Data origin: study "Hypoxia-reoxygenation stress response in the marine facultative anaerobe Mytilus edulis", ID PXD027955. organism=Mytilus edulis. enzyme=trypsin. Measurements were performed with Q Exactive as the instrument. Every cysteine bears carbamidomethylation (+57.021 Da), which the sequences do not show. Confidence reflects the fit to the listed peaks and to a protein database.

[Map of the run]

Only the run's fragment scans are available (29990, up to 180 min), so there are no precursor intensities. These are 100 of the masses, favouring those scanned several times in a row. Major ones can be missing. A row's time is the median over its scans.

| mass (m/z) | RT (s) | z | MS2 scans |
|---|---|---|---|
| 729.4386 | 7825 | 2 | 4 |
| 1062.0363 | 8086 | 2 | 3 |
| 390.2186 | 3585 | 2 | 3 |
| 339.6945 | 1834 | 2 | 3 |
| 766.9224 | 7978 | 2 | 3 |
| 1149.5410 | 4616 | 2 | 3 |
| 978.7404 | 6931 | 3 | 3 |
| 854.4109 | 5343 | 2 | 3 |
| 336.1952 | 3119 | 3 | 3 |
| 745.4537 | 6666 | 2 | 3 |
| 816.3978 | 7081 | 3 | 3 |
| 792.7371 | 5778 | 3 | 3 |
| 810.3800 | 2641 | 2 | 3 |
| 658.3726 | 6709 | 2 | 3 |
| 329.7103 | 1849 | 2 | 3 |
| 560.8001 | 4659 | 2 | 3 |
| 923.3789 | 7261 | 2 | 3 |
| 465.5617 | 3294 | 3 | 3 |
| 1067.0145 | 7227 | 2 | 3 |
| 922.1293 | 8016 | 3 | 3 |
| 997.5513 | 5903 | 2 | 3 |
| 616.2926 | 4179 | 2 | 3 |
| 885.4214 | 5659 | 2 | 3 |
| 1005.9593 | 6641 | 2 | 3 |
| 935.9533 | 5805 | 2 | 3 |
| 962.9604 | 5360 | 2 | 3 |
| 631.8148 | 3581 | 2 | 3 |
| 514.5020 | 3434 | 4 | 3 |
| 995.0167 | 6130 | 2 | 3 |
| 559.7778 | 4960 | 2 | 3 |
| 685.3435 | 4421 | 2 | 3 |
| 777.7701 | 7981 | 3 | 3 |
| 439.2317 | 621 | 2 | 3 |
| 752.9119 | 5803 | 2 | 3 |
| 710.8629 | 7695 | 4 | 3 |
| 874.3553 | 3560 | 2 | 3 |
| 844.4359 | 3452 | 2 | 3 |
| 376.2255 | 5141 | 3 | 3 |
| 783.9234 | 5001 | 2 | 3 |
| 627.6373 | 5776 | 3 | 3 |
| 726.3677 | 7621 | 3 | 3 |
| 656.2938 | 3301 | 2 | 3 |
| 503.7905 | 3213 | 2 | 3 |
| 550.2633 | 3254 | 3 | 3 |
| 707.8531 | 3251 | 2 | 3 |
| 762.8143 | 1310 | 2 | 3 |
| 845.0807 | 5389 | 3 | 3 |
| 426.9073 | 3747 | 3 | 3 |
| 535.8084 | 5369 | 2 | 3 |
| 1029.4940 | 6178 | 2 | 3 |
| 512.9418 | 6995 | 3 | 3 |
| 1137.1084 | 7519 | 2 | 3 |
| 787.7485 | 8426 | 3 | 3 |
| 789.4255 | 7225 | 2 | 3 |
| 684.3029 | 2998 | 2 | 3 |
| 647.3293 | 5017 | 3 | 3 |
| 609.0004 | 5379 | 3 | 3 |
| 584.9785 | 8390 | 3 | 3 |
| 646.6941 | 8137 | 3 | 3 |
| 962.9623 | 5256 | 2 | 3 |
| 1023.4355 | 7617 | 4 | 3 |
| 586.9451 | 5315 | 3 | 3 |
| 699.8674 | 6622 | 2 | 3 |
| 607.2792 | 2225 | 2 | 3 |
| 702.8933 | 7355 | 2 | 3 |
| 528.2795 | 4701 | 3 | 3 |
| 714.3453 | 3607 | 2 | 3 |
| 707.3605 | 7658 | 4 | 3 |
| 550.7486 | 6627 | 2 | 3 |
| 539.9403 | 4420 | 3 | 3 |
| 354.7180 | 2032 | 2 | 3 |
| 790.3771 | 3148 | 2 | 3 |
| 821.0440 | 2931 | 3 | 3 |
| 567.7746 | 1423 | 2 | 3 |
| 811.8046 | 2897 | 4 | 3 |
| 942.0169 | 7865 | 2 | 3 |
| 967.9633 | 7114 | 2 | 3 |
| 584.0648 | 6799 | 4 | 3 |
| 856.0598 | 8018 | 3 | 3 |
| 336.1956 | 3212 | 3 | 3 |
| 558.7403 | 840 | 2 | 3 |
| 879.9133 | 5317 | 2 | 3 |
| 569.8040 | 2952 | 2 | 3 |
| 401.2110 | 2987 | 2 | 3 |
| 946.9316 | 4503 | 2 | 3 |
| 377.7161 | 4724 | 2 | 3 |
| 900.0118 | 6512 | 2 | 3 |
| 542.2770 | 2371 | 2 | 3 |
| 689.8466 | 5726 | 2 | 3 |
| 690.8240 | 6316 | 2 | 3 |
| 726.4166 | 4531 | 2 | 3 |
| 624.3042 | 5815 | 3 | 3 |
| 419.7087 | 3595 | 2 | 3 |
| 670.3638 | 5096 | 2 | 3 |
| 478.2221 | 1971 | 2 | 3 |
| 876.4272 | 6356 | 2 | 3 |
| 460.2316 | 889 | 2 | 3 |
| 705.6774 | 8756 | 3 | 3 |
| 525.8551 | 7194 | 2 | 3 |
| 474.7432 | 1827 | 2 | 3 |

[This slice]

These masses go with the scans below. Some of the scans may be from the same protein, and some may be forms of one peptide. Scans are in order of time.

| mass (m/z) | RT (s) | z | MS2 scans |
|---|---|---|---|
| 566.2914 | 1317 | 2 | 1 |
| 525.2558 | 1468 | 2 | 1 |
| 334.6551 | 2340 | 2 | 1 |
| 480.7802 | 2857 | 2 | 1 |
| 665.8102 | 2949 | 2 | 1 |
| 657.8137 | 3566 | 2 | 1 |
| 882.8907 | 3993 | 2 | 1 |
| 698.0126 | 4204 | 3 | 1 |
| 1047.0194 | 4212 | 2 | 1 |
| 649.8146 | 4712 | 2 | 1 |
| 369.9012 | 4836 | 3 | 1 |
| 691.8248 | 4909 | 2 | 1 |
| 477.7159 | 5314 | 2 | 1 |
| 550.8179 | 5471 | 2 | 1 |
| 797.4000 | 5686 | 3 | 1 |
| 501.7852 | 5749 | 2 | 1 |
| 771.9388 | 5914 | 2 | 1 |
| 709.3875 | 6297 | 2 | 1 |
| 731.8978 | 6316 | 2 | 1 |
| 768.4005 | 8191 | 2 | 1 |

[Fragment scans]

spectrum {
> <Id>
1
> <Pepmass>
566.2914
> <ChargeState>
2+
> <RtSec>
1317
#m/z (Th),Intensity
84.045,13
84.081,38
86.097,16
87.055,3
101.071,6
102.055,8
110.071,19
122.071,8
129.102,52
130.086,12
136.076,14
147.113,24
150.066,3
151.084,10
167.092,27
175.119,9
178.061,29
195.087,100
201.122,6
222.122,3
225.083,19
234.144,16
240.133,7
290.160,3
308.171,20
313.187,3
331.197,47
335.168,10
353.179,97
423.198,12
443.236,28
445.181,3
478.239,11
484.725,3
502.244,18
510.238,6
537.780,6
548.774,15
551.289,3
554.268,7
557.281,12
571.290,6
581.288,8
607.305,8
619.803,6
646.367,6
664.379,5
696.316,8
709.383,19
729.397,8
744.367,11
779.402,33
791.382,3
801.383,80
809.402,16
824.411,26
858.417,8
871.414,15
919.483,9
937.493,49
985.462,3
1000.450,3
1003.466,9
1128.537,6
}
First choice: unidentified

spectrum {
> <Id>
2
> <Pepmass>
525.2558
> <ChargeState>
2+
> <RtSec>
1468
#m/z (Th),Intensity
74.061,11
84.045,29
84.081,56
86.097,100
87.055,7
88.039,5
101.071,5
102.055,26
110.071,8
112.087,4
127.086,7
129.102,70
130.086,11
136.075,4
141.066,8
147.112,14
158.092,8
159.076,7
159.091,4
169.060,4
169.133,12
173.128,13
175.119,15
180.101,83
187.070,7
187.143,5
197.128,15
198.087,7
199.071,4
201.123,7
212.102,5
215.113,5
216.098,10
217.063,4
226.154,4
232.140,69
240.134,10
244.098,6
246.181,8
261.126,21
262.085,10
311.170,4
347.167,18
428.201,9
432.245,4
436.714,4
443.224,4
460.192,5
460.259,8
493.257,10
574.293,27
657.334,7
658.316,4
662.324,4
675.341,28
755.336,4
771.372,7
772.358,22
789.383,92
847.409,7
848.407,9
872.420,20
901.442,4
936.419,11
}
First choice: TTGQSGNIDR at M+1 (prob. 45%) or TGTQSGNIDR at M+1 (prob. 15%)
Source protein: SLC16A10 (MEDL_6964, A0A8S3QAX6), if the peptide is right
Ions assigned, assuming the first: 86.097 imm(L/I); 789.383 y7; 84.045 imm(Q-NH3); 574.293 y5; 772.358 y7-NH3; 175.119 y1; 74.061 a1; 158.092 y1-NH3; 87.055 imm(N); 771.372 y7-H2O; 101.071 imm(Q); 88.039 imm(D); 112.087 imm(R-NH3)

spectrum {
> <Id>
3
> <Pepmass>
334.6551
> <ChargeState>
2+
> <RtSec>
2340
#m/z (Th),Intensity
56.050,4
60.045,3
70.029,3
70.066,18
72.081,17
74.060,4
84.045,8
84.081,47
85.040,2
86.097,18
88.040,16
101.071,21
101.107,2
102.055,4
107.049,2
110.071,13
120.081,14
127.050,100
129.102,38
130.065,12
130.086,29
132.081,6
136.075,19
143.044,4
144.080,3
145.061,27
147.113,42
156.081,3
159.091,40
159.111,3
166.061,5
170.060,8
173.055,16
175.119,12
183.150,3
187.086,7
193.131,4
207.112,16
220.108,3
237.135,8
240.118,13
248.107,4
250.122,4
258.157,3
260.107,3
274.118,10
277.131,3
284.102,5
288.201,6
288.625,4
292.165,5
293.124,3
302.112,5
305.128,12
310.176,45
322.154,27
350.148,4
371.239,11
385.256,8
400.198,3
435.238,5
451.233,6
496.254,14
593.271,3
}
First choice: no reliable match

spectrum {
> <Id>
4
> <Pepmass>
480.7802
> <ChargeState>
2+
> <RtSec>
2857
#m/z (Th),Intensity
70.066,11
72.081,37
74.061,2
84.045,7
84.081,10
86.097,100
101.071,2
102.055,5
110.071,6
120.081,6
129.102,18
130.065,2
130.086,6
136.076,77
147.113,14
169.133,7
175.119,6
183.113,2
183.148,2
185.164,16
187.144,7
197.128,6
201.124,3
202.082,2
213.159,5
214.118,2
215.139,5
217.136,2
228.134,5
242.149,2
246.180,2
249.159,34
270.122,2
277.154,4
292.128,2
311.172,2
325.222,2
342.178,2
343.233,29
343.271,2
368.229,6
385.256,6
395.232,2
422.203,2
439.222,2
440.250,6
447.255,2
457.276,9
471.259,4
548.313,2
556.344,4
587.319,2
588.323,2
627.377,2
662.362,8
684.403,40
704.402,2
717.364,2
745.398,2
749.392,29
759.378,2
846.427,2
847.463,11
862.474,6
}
First choice: LYGAVNPVK (prob. 99%)
Source protein: Cathepsin L1,Cysteine proteinase 3 (MEDL_65547, A0A8S3VG42)
Ions assigned: 86.097 imm(L/I); 136.076 imm(Y); 684.403 y7; 72.081 imm(V); 249.159 a2; 343.233 y3; 129.102 y1-H2O; 147.113 y1; 70.066 imm(P); 847.463 y8; 84.081 imm(K-NH3); 457.276 y4; 169.133 internal-PV-CO; 440.250 y4-NH3; 130.086 y1-NH3; 197.128 internal-PV; 228.134 internal-GAV; 556.344 y5; 277.154 b2; 214.118 internal-VN; 627.377 y6; 311.172 internal-VNP; 246.180 y2; 342.178 internal-GAVN; 292.128 internal-YGA; 325.222 y3-H2O

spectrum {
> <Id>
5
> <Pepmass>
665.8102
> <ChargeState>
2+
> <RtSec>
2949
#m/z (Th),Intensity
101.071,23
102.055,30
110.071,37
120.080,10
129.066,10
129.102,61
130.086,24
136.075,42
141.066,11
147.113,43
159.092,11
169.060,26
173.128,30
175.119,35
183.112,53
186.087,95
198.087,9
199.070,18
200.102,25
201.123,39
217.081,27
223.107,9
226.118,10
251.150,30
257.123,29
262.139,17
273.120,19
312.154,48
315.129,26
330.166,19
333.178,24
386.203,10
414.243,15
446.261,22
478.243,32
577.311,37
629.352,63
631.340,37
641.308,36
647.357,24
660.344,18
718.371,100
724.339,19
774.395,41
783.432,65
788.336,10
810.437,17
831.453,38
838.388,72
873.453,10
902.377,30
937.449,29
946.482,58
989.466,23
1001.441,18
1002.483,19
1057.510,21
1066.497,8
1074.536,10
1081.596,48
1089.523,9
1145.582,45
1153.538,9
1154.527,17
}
First choice: ISEVNM(ox)YGM(ox)VR (prob. 99%)
Source protein: E1.1.1.30 (MEDL_7977, A0A8S3QE46)
Ions assigned: 838.388 y7-CH4SO; 183.112 b2-H2O; 312.154 b3-H2O; 136.075 imm(Y); 201.123 b2; 577.311 y5-CH4SO; 641.308 y5; 175.119 y1; 478.243 y4; 102.055 imm(E); 902.377 y7; 173.128 a2; 937.449 y8-CH4SO; 330.166 b3; 724.339 y6-CH4SO; 1001.441 y8; 414.243 y4-CH4SO; 788.336 y6; 1066.497 y9-CH4SO
Likely co-fragmented peptide: GQAQDISGGALADK (2+), giving 147.113 y1; 186.087 b2; 257.123 b3; 262.139 y2; 333.178 y3; 446.261 y4; 631.340 y7; 718.371 y8; 831.453 y9; 946.482 y10; 1074.536 y11; 1145.582 y12

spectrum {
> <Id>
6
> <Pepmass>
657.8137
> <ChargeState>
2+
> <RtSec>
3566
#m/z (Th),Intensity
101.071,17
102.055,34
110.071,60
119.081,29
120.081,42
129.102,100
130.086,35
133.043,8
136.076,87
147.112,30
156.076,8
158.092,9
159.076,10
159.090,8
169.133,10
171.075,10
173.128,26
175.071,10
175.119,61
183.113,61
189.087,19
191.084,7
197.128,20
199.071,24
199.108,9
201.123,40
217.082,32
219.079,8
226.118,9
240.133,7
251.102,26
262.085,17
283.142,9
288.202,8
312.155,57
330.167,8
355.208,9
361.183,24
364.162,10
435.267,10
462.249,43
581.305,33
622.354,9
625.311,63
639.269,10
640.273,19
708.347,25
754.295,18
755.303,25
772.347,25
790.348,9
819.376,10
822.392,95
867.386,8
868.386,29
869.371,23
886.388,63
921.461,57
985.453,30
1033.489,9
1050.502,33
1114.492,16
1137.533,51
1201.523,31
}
Relative to scan 5, the neutral mass is about 15.99 Da lighter. The peaks in common include scan 5's b2, b3 and y1. Shifted by that mass: that scan's y4 to 462.249, y5 to 625.311, y6 to 772.347, y7 to 886.388, y8 to 985.453.
First choice: ISEVNM(ox)YGMVR (prob. 99%)
Source protein: E1.1.1.30 (MEDL_7977, A0A8S3QE46)
Ions assigned: 822.392 y7-CH4SO; 136.076 imm(Y); 625.311 y5; 886.388 y7; 175.119 y1; 183.113 b2-H2O; 312.155 b3-H2O; 921.461 y8-CH4SO; 1137.533 y10-CH4SO; 462.249 y4; 201.123 b2; 102.055 imm(E); 1050.502 y9-CH4SO; 1201.523 y10; 985.453 y8; 173.128 a2; 772.347 y6; 708.347 y6-CH4SO; 869.371 y7-NH3; 1114.492 y9; 158.092 y1-NH3; 330.167 b3

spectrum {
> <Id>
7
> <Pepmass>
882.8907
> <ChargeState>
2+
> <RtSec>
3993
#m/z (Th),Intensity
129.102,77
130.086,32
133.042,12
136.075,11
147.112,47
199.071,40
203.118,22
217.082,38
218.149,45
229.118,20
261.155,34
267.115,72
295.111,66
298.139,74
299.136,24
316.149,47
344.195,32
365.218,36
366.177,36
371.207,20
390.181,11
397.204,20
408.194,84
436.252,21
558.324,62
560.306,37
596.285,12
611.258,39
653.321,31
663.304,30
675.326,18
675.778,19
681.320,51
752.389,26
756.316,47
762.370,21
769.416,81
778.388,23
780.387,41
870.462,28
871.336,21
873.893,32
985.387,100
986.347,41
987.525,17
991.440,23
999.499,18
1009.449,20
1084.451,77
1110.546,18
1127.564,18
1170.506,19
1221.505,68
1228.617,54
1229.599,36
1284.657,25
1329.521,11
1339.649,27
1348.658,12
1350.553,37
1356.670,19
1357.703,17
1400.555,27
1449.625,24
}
First choice: ESVVEHVNDCCAFAK (prob. 99%)
Source protein: SLC16A10 (MEDL_6964, A0A8S3QAX6)
Ions assigned: 985.387 y8; 129.102 y1-H2O; 1084.451 y9; 298.139 b3-H2O; 1221.505 y10; 681.320 b6; 316.149 b3; 147.112 y1; 756.316 y6; 218.149 y2; 780.387 b7; 199.071 b2-H2O; 611.258 y10++; 217.082 b2; 1350.553 y11; 366.177 internal-VEH; 365.218 y3; 130.086 y1-NH3; 653.321 a6; 663.304 b6-H2O; 1400.555 b12; 752.389 a7; 1449.625 y12; 991.440 b9-H2O; 871.336 y7; 762.370 b7-H2O; 436.252 y4; 229.118 internal-VE; 1009.449 b9; 397.204 b4-H2O; 675.778 y11++; 133.042 imm(C(cam)); 596.285 y5; 1329.521 b11

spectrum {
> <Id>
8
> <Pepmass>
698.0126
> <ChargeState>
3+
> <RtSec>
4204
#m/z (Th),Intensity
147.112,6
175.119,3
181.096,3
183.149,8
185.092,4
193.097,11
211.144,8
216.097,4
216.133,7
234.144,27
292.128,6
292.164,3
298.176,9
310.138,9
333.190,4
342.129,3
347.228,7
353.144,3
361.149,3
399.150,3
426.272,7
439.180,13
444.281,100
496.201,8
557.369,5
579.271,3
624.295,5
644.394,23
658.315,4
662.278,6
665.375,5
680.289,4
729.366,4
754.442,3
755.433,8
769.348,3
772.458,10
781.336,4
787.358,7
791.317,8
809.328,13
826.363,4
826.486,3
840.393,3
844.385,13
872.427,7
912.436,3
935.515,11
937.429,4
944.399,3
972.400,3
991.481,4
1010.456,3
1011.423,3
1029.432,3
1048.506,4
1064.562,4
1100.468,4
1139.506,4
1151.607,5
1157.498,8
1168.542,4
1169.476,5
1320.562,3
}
First choice: GYKPPDEGPSEYQSIPLSK (prob. 99%)
Source protein: COP9 signalosome complex subunit 5 (MEDL_62249, A0A8S3V759)
Ions assigned: 444.281 y4; 234.144 y2; 644.394 y6; 844.385 b8; 439.180 internal-PPDE; 193.097 a2; 935.515 y8; 772.458 y7; 298.176 internal-SIP; 310.138 internal-PPD; 496.201 internal-PPDEG; 183.149 internal-IP-CO; 755.433 y7-NH3; 211.144 internal-IP; 1157.498 b11; 347.228 y3; 787.358 b7; 216.133 y2-H2O; 872.427 y16++; 426.272 y4-H2O; 147.112 y1; 292.128 internal-YQ; 557.369 y5; 1151.607 y10; 826.363 b8-H2O; 658.315 b6; 1064.562 y9; 1139.506 b11-H2O; 216.097 internal-QS; 185.092 internal-PS; 1011.423 b10-NH3; 342.129 internal-PDE; 399.150 internal-PDEG; 292.164 internal-YK; 754.442 y7-H2O; 579.271 b11++; 769.348 b7-H2O; 1320.562 b12; 1010.456 b10-H2O

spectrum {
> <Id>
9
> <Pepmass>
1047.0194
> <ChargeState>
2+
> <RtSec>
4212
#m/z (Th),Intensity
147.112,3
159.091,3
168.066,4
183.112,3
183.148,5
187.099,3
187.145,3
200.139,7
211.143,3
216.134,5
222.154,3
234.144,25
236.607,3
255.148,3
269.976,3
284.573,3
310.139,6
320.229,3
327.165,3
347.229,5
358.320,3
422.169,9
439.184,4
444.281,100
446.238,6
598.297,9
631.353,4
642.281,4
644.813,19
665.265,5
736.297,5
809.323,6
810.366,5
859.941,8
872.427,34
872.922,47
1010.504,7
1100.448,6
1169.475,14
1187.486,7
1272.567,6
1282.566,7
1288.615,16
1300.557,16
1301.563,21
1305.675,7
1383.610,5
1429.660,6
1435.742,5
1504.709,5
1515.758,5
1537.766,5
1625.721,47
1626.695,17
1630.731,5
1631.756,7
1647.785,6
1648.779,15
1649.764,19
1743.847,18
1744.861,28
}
First choice: GYKPPDEGPSEYQSIPLSK at M+1 (prob. 90%)
Source protein: COP9 signalosome complex subunit 5 (MEDL_62249, A0A8S3V759)
Ions assigned: 444.281 y4; 872.922 y16++ 13C; 872.427 y16++; 1744.861 y16 13C; 234.144 y2; 644.813 y12-NH3++; 1743.847 y16; 1305.675 y12; 310.139 internal-PPD; 446.238 b4; 1630.731 b15-H2O; 216.134 y2-H2O; 347.229 y3; 439.184 internal-PPDE; 147.112 y1

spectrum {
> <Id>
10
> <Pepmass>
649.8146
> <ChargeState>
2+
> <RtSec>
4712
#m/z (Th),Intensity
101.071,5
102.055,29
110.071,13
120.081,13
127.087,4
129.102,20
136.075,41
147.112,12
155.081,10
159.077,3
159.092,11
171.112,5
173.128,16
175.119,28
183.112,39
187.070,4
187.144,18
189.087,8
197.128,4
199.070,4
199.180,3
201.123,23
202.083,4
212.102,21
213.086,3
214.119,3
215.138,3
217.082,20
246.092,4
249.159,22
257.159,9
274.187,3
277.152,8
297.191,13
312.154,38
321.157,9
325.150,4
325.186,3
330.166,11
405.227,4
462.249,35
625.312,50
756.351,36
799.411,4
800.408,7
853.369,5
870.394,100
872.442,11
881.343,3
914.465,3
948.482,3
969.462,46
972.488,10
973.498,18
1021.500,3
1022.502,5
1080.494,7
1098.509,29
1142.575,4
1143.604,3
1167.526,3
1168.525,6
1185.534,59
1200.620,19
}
Relative to scan 6, the neutral mass is about 16.00 Da lighter. Shared peaks include that scan's b2, b3, y1, y4 and y5. Shifted by that mass: scan 6's y6 to 756.351, y7 to 870.394, y8 to 969.462, y9 to 1098.509, y10 to 1185.534.
First choice: ISEVNMYGMVR (prob. 99%)
Source protein: E1.1.1.30 (MEDL_7977, A0A8S3QE46)
Ions assigned: 870.394 y7; 1185.534 y10; 625.312 y5; 969.462 y8; 136.075 imm(Y); 183.112 b2-H2O; 312.154 b3-H2O; 756.351 y6; 462.249 y4; 1098.509 y9; 102.055 imm(E); 175.119 y1; 201.123 b2; 217.082 internal-SE; 173.128 a2; 330.166 b3; 257.159 y2-NH3; 189.087 internal-SE-CO; 1080.494 y9-H2O; 853.369 y7-NH3; 199.070 internal-SE-H2O; 246.092 internal-NM; 405.227 y3; 214.119 internal-VN; 274.187 y2; 1167.526 y10-H2O

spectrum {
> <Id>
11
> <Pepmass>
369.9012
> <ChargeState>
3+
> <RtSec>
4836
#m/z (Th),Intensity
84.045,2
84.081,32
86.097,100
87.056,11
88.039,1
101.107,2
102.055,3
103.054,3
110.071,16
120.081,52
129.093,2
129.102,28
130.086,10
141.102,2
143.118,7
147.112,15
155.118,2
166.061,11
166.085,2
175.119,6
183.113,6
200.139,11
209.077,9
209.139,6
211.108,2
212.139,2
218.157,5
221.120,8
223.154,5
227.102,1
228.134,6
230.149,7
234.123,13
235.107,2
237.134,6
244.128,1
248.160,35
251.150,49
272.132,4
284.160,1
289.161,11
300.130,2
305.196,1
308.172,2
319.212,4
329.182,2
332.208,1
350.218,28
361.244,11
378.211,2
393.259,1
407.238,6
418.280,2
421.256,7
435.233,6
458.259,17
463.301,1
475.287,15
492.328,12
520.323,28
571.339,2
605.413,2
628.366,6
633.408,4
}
First choice: LHVLGLNITK (prob. 99%)
Source protein: E1.1.1.30 (MEDL_7977, A0A8S3QE46)
Ions assigned: 86.097 imm(L/I); 251.150 b2; 248.160 y2; 84.081 imm(K-NH3); 520.323 b5; 350.218 b3; 129.102 y1-H2O; 458.259 y4-NH3; 110.071 imm(H); 475.287 y4; 147.112 y1; 492.328 a5; 200.139 internal-LN-CO; 87.056 imm(N); 361.244 y3; 130.086 y1-NH3; 230.149 y2-H2O; 209.139 internal-HV-CO; 237.134 internal-HV; 228.134 internal-LN; 407.238 internal-HVLG; 628.366 y6-NH3; 223.154 a2; 633.408 b6; 571.339 y5-NH3; 101.107 imm(K); 329.182 internal-NIT; 605.413 a6; 463.301 b4; 332.208 b3-H2O

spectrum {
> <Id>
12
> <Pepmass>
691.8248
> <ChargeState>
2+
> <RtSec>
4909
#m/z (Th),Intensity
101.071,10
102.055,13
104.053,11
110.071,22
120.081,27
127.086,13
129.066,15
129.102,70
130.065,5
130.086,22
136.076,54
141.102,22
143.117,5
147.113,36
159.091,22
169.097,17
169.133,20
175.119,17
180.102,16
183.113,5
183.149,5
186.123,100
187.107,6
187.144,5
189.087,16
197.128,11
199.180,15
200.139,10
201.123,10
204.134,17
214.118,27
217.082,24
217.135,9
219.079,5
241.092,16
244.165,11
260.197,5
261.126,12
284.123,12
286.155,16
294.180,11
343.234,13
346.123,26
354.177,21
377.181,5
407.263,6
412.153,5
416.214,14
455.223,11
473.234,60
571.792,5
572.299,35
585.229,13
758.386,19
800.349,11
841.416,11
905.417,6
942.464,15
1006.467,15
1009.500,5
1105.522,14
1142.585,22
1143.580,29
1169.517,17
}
First choice: NVYTM(ox)WVGPDGK (prob. 99%)
Source protein: Cathepsin L1,Cysteine proteinase 3 (MEDL_65547, A0A8S3VG42)
Ions assigned: 186.123 a2; 129.102 y1-H2O; 473.234 y5; 136.076 imm(Y); 147.113 y1; 572.299 y6; 214.118 b2; 130.086 y1-NH3; 159.091 imm(W); 758.386 y7; 204.134 y2; 1169.517 y10; 286.155 internal-WV; 942.464 y9-CH4SO; 1006.467 y9; 1105.522 y10-CH4SO; 416.214 y4; 841.416 y8-CH4SO; 455.223 y5-H2O; 104.053 imm(M); 187.107 y2-NH3; 905.417 y8; 377.181 b3; 412.153 internal-YTM(ox)

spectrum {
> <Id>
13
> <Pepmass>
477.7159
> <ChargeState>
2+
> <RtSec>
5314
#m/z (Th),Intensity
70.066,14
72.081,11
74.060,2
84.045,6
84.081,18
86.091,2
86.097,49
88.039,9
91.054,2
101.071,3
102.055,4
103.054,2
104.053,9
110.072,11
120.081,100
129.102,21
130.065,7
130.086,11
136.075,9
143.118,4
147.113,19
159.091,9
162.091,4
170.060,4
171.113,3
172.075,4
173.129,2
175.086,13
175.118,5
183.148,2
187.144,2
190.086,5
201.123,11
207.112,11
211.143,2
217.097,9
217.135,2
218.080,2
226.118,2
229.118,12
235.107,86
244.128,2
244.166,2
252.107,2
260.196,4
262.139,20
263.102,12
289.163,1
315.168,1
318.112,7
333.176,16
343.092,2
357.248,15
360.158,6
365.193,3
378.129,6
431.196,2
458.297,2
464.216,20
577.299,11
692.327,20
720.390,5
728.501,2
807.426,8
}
First choice: DFDIMADK (prob. 99%)
Source protein: E1.1.1.30 (MEDL_7977, A0A8S3QE46)
Ions assigned: 120.081 imm(F); 235.107 a2; 86.097 imm(L/I); 129.102 y1-H2O; 464.216 y4; 262.139 y2; 692.327 y6; 147.113 y1; 84.081 imm(K-NH3); 333.176 y3; 229.118 internal-DI; 263.102 b2; 577.299 y5; 130.086 y1-NH3; 201.123 internal-DI-CO; 104.053 imm(M); 88.039 a1; 318.112 internal-MAD; 378.129 b3; 360.158 internal-DIM; 244.128 y2-H2O; 431.196 internal-DIMA; 315.168 y3-H2O

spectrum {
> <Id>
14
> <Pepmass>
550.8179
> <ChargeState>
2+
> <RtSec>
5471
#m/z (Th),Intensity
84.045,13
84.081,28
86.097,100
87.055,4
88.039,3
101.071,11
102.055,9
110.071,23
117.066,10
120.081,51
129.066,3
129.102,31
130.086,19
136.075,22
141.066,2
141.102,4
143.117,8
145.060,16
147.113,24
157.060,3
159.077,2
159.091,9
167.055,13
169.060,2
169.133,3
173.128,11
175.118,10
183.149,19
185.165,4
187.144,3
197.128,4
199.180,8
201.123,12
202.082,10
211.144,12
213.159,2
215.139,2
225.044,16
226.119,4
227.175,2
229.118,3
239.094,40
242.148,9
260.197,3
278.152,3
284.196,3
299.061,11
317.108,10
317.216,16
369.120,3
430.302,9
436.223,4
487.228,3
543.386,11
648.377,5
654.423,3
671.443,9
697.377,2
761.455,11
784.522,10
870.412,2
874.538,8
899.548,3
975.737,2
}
First choice: SGGDLQLLGIK (prob. 99%)
Source protein: Netrin receptor UNC5 (MEDL_53878, A0A8S3UH69)
Ions assigned: 86.097 imm(L/I); 129.102 y1-H2O; 84.081 imm(K-NH3); 147.113 y1; 130.086 y1-NH3; 145.060 b2; 317.216 y3; 84.045 imm(Q-NH3); 101.071 imm(Q); 543.386 y5; 117.066 a2; 784.522 y7; 202.082 b3; 317.108 b4; 430.302 y4; 671.443 y6; 88.039 imm(D); 654.423 y6-NH3; 260.197 y2; 899.548 y8; 284.196 internal-LLG

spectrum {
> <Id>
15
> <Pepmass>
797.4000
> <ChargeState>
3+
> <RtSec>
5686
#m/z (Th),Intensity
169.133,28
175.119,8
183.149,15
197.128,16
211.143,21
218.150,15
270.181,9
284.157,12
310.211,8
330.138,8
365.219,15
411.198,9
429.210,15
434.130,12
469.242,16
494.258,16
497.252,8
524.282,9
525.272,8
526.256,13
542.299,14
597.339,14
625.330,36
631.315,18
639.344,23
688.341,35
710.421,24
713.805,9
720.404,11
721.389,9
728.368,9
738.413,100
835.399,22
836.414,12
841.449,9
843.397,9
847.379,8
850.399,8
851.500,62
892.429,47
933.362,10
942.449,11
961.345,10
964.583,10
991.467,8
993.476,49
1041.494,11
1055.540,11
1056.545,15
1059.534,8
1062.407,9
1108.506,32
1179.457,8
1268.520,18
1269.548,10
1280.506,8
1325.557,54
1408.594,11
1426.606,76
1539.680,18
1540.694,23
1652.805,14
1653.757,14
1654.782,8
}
First choice: IPVSGQGVLITGCDTGFGHEFAK (prob. 99%)
Source protein: E1.1.1.30 (MEDL_7977, A0A8S3QE46)
Ions assigned: 738.413 b8; 1426.606 y13; 851.500 b9; 1325.557 y12; 993.476 y9; 892.429 y8; 688.341 y6; 1108.506 y10; 169.133 internal-PV-CO; 710.421 a8; 1540.694 y14 13C; 639.344 b7; 835.399 y7; 211.143 b2; 1268.520 y11; 631.315 y5; 1539.680 y14; 197.128 internal-PV; 469.242 internal-PVSGQ; 494.258 y4; 218.150 y2; 183.149 a2; 365.219 y3; 284.157 internal-PVS; 434.130 internal-TGCD; 1408.594 y13-H2O; 720.404 b8-H2O; 964.583 b10; 270.181 internal-GVL; 713.805 y13++; 721.389 b8-NH3; 310.211 b3; 330.138 internal-SGQG

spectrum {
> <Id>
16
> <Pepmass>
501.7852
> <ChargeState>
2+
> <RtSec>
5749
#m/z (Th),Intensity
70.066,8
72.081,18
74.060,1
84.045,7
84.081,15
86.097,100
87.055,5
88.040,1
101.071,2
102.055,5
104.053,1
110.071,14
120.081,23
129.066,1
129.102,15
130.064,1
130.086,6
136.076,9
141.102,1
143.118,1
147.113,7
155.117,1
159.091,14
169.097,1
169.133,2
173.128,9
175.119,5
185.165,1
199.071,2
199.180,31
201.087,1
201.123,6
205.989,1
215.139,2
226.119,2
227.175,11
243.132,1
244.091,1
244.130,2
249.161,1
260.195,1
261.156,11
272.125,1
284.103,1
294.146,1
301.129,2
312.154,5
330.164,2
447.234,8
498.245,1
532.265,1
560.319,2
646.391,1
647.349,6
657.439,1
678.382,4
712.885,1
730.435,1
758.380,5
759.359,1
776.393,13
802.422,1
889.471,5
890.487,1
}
First choice: LLESLWNK (prob. 99%)
Source protein: COP9 signalosome complex subunit 5 (MEDL_62249, A0A8S3V759)
Ions assigned: 86.097 imm(L/I); 199.180 a2; 129.102 y1-H2O; 84.081 imm(K-NH3); 159.091 imm(W); 776.393 y6; 261.156 y2; 227.175 b2; 173.128 internal-SL-CO; 447.234 y3; 147.113 y1; 84.045 imm(E-H2O); 647.349 y5; 201.123 internal-SL; 130.086 y1-NH3; 102.055 imm(E); 758.380 y6-H2O; 87.055 imm(N); 889.471 y7; 312.154 internal-LES-H2O; 330.164 internal-LES; 215.139 internal-LE-CO; 560.319 y4; 244.130 y2-NH3; 301.129 internal-WN; 243.132 internal-LE; 759.359 y6-NH3

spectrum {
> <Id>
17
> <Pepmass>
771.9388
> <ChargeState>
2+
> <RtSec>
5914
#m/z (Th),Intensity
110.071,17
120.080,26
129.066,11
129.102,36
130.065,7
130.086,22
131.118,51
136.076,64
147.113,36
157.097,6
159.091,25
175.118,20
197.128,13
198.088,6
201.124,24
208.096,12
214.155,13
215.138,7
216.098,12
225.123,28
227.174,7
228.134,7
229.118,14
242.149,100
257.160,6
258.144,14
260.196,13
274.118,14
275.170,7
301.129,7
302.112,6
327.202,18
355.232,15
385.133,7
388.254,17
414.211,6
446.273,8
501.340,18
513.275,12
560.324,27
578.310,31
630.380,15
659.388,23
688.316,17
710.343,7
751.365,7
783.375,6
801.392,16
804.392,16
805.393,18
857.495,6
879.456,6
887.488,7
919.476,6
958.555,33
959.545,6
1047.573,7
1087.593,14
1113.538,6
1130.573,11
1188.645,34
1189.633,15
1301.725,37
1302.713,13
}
First choice: LQLTETNLEILQK (prob. 99%)
Source protein: COLEC12 (MEDL_28617, A0A8S3S690)
Ions assigned: 242.149 b2; 1301.725 y11; 129.102 y1-H2O; 147.113 y1; 1188.645 y10; 958.555 y8; 225.123 b2-NH3; 130.086 y1-NH3; 501.340 y4; 388.254 y3; 630.380 y5; 355.232 b3; 1087.593 y9; 258.144 y2-NH3; 214.155 a2; 275.170 y2; 257.160 y2-H2O

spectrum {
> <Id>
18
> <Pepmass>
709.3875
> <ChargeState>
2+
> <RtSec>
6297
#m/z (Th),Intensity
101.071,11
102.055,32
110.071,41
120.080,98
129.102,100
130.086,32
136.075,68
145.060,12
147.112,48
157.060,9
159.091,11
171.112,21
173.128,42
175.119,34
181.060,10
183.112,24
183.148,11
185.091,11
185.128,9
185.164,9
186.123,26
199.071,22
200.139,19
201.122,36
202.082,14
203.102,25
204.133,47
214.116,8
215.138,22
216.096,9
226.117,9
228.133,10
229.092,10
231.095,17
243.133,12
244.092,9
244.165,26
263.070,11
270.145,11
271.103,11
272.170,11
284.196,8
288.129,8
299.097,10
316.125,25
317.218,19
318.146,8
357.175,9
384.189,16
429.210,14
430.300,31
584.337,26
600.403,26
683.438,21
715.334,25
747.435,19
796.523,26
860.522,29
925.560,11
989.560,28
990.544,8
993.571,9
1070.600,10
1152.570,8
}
First choice: SGGNLEIM(ox)GLLLGK (prob. 99%)
Source protein: COP9 signalosome complex subunit 5 (MEDL_62249, A0A8S3V759)
Ions assigned: 129.102 y1-H2O; 147.112 y1; 204.133 y2; 130.086 y1-NH3; 102.055 imm(E); 430.300 y4; 860.522 y8; 989.560 y9; 186.123 y2-H2O; 796.523 y8-CH4SO; 600.403 y6; 316.125 b4; 683.438 y7-CH4SO; 747.435 y7; 317.218 y3; 429.210 b5; 202.082 b3; 145.060 b2; 925.560 y9-CH4SO; 299.097 b4-NH3; 229.092 internal-GGN; 357.175 internal-NLE; 318.146 internal-IM(ox)G; 284.196 internal-GLL; 288.129 a4

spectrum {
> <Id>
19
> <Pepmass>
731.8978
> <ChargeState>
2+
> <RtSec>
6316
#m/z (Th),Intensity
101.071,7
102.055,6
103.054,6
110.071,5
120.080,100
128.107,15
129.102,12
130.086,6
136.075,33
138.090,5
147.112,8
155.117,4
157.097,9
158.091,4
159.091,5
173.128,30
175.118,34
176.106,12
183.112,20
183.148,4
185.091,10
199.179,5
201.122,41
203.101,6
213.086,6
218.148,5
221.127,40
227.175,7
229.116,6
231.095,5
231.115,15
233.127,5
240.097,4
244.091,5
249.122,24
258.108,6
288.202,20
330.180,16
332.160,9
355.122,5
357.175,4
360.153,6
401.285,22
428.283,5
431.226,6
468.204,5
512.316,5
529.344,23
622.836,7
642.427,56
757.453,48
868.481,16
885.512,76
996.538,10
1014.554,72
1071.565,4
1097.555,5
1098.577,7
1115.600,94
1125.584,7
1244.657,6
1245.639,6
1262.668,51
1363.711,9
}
First choice: VTFTEQDLQLLR (prob. 99%)
Source protein: Transmembrane 9 superfamily member (MEDL_6781, A0A8S3QA49)
Ions assigned: 120.080 imm(F); 1115.600 y9; 885.512 y7; 1014.554 y8; 642.427 y5; 1262.668 y10; 757.453 y6; 201.122 b2; 221.127 internal-TF-CO; 175.118 y1; 173.128 a2; 249.122 internal-TF; 529.344 y4; 401.285 y3; 288.202 y2; 183.112 b2-H2O; 868.481 y7-NH3; 330.180 b3-H2O; 996.538 y8-H2O; 1363.711 y11; 101.071 imm(Q); 227.175 internal-LL; 1098.577 y9-NH3; 622.836 y10-H2O++; 213.086 internal-TE-H2O; 1244.657 y10-H2O; 431.226 b4-H2O; 258.108 internal-EQ; 229.116 internal-DL; 102.055 imm(E); 203.101 internal-TE-CO; 1245.639 y10-NH3; 199.179 internal-LL-CO; 512.316 y4-NH3; 231.095 internal-TE; 244.091 internal-QD; 240.097 internal-EQ-H2O; 357.175 internal-QDL; 158.091 y1-NH3

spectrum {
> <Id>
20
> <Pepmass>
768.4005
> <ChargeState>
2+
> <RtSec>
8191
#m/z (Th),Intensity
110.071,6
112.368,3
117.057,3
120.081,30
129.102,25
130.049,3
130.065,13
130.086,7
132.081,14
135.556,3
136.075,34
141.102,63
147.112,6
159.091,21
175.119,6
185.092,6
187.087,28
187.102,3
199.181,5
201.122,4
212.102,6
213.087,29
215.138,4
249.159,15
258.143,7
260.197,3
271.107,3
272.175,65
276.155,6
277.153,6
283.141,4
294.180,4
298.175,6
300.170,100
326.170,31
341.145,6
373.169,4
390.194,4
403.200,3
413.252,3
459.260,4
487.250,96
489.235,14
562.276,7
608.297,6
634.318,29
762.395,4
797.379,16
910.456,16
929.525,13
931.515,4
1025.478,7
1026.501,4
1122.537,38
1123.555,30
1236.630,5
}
First choice: LWLPDIYFPNEK at M+1 (prob. 99%)
Source protein: GLRA2 (MEDL_47707, A0A8S3TN32)
Ions assigned: 300.170 b2; 487.250 y4; 272.175 a2; 1122.537 y9; 136.075 imm(Y); 326.170 internal-LPD; 120.081 imm(F); 634.318 y5; 213.087 internal-PD; 129.102 y1-H2O; 159.091 imm(W); 797.379 y6; 910.456 y7; 249.159 internal-IY-CO; 489.235 internal-PDIY; 1025.478 y8; 258.143 y2-H2O; 130.086 y1-NH3; 147.112 y1; 185.092 internal-PD-CO; 212.102 internal-PN; 276.155 y2; 277.153 internal-IY; 341.145 internal-PNE; 373.169 y3-NH3; 390.194 y3; 413.252 b3

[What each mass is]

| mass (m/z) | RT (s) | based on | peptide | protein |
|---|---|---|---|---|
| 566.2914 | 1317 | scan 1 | unassigned | - |
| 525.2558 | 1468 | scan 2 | TTGQSGNIDR at M+1 (only a guess) | SLC16A10 (A0A8S3QAX6), if the peptide is right |
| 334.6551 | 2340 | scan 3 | unassigned | - |
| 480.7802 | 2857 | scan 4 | LYGAVNPVK | Cathepsin L1,Cysteine proteinase 3 (A0A8S3VG42) |
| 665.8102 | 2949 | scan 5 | ISEVNM(ox)YGM(ox)VR | E1.1.1.30 (A0A8S3QE46) |
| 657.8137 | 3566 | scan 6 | ISEVNM(ox)YGMVR | E1.1.1.30 (A0A8S3QE46) |
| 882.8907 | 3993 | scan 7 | ESVVEHVNDCCAFAK | SLC16A10 (A0A8S3QAX6) |
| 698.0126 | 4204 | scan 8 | GYKPPDEGPSEYQSIPLSK | COP9 signalosome complex subunit 5 (A0A8S3V759) |
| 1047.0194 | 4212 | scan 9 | GYKPPDEGPSEYQSIPLSK at M+1 | COP9 signalosome complex subunit 5 (A0A8S3V759) |
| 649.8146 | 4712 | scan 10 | ISEVNMYGMVR | E1.1.1.30 (A0A8S3QE46) |
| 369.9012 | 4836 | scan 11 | LHVLGLNITK | E1.1.1.30 (A0A8S3QE46) |
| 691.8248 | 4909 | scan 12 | NVYTM(ox)WVGPDGK | Cathepsin L1,Cysteine proteinase 3 (A0A8S3VG42) |
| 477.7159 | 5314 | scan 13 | DFDIMADK | E1.1.1.30 (A0A8S3QE46) |
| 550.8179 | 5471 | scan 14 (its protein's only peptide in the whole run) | SGGDLQLLGIK | Netrin receptor UNC5 (A0A8S3UH69) (rests on one peptide) |
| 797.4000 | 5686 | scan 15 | IPVSGQGVLITGCDTGFGHEFAK | E1.1.1.30 (A0A8S3QE46) |
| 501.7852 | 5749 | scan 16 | LLESLWNK | COP9 signalosome complex subunit 5 (A0A8S3V759) |
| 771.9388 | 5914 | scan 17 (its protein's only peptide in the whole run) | LQLTETNLEILQK | COLEC12 (A0A8S3S690) (rests on one peptide) |
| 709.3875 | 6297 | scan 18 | SGGNLEIM(ox)GLLLGK | COP9 signalosome complex subunit 5 (A0A8S3V759) |
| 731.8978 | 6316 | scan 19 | VTFTEQDLQLLR | Transmembrane 9 superfamily member (A0A8S3QA49) |
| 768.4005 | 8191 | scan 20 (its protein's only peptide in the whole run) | LWLPDIYFPNEK at M+1 | GLRA2 (A0A8S3TN32) (rests on one peptide) |

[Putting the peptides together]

- Scans 4 and 12: 2 peptides of Cathepsin L1,Cysteine proteinase 3 (MEDL_65547, A0A8S3VG42). These scans cover residues 155-166 and 337-345 of its 598 residues.
- Scans 5, 6, 10, 11, 13 and 15: 4 peptides of E1.1.1.30 (MEDL_7977, A0A8S3QE46). These scans cover residues 11-33, 65-74, 122-132 and 217-224 of its 317 residues.
- Scans 8, 9, 16 and 18: 3 peptides of COP9 signalosome complex subunit 5 (MEDL_62249, A0A8S3V759). These scans cover residues 68-81, 189-207 and 234-241 of its 332 residues.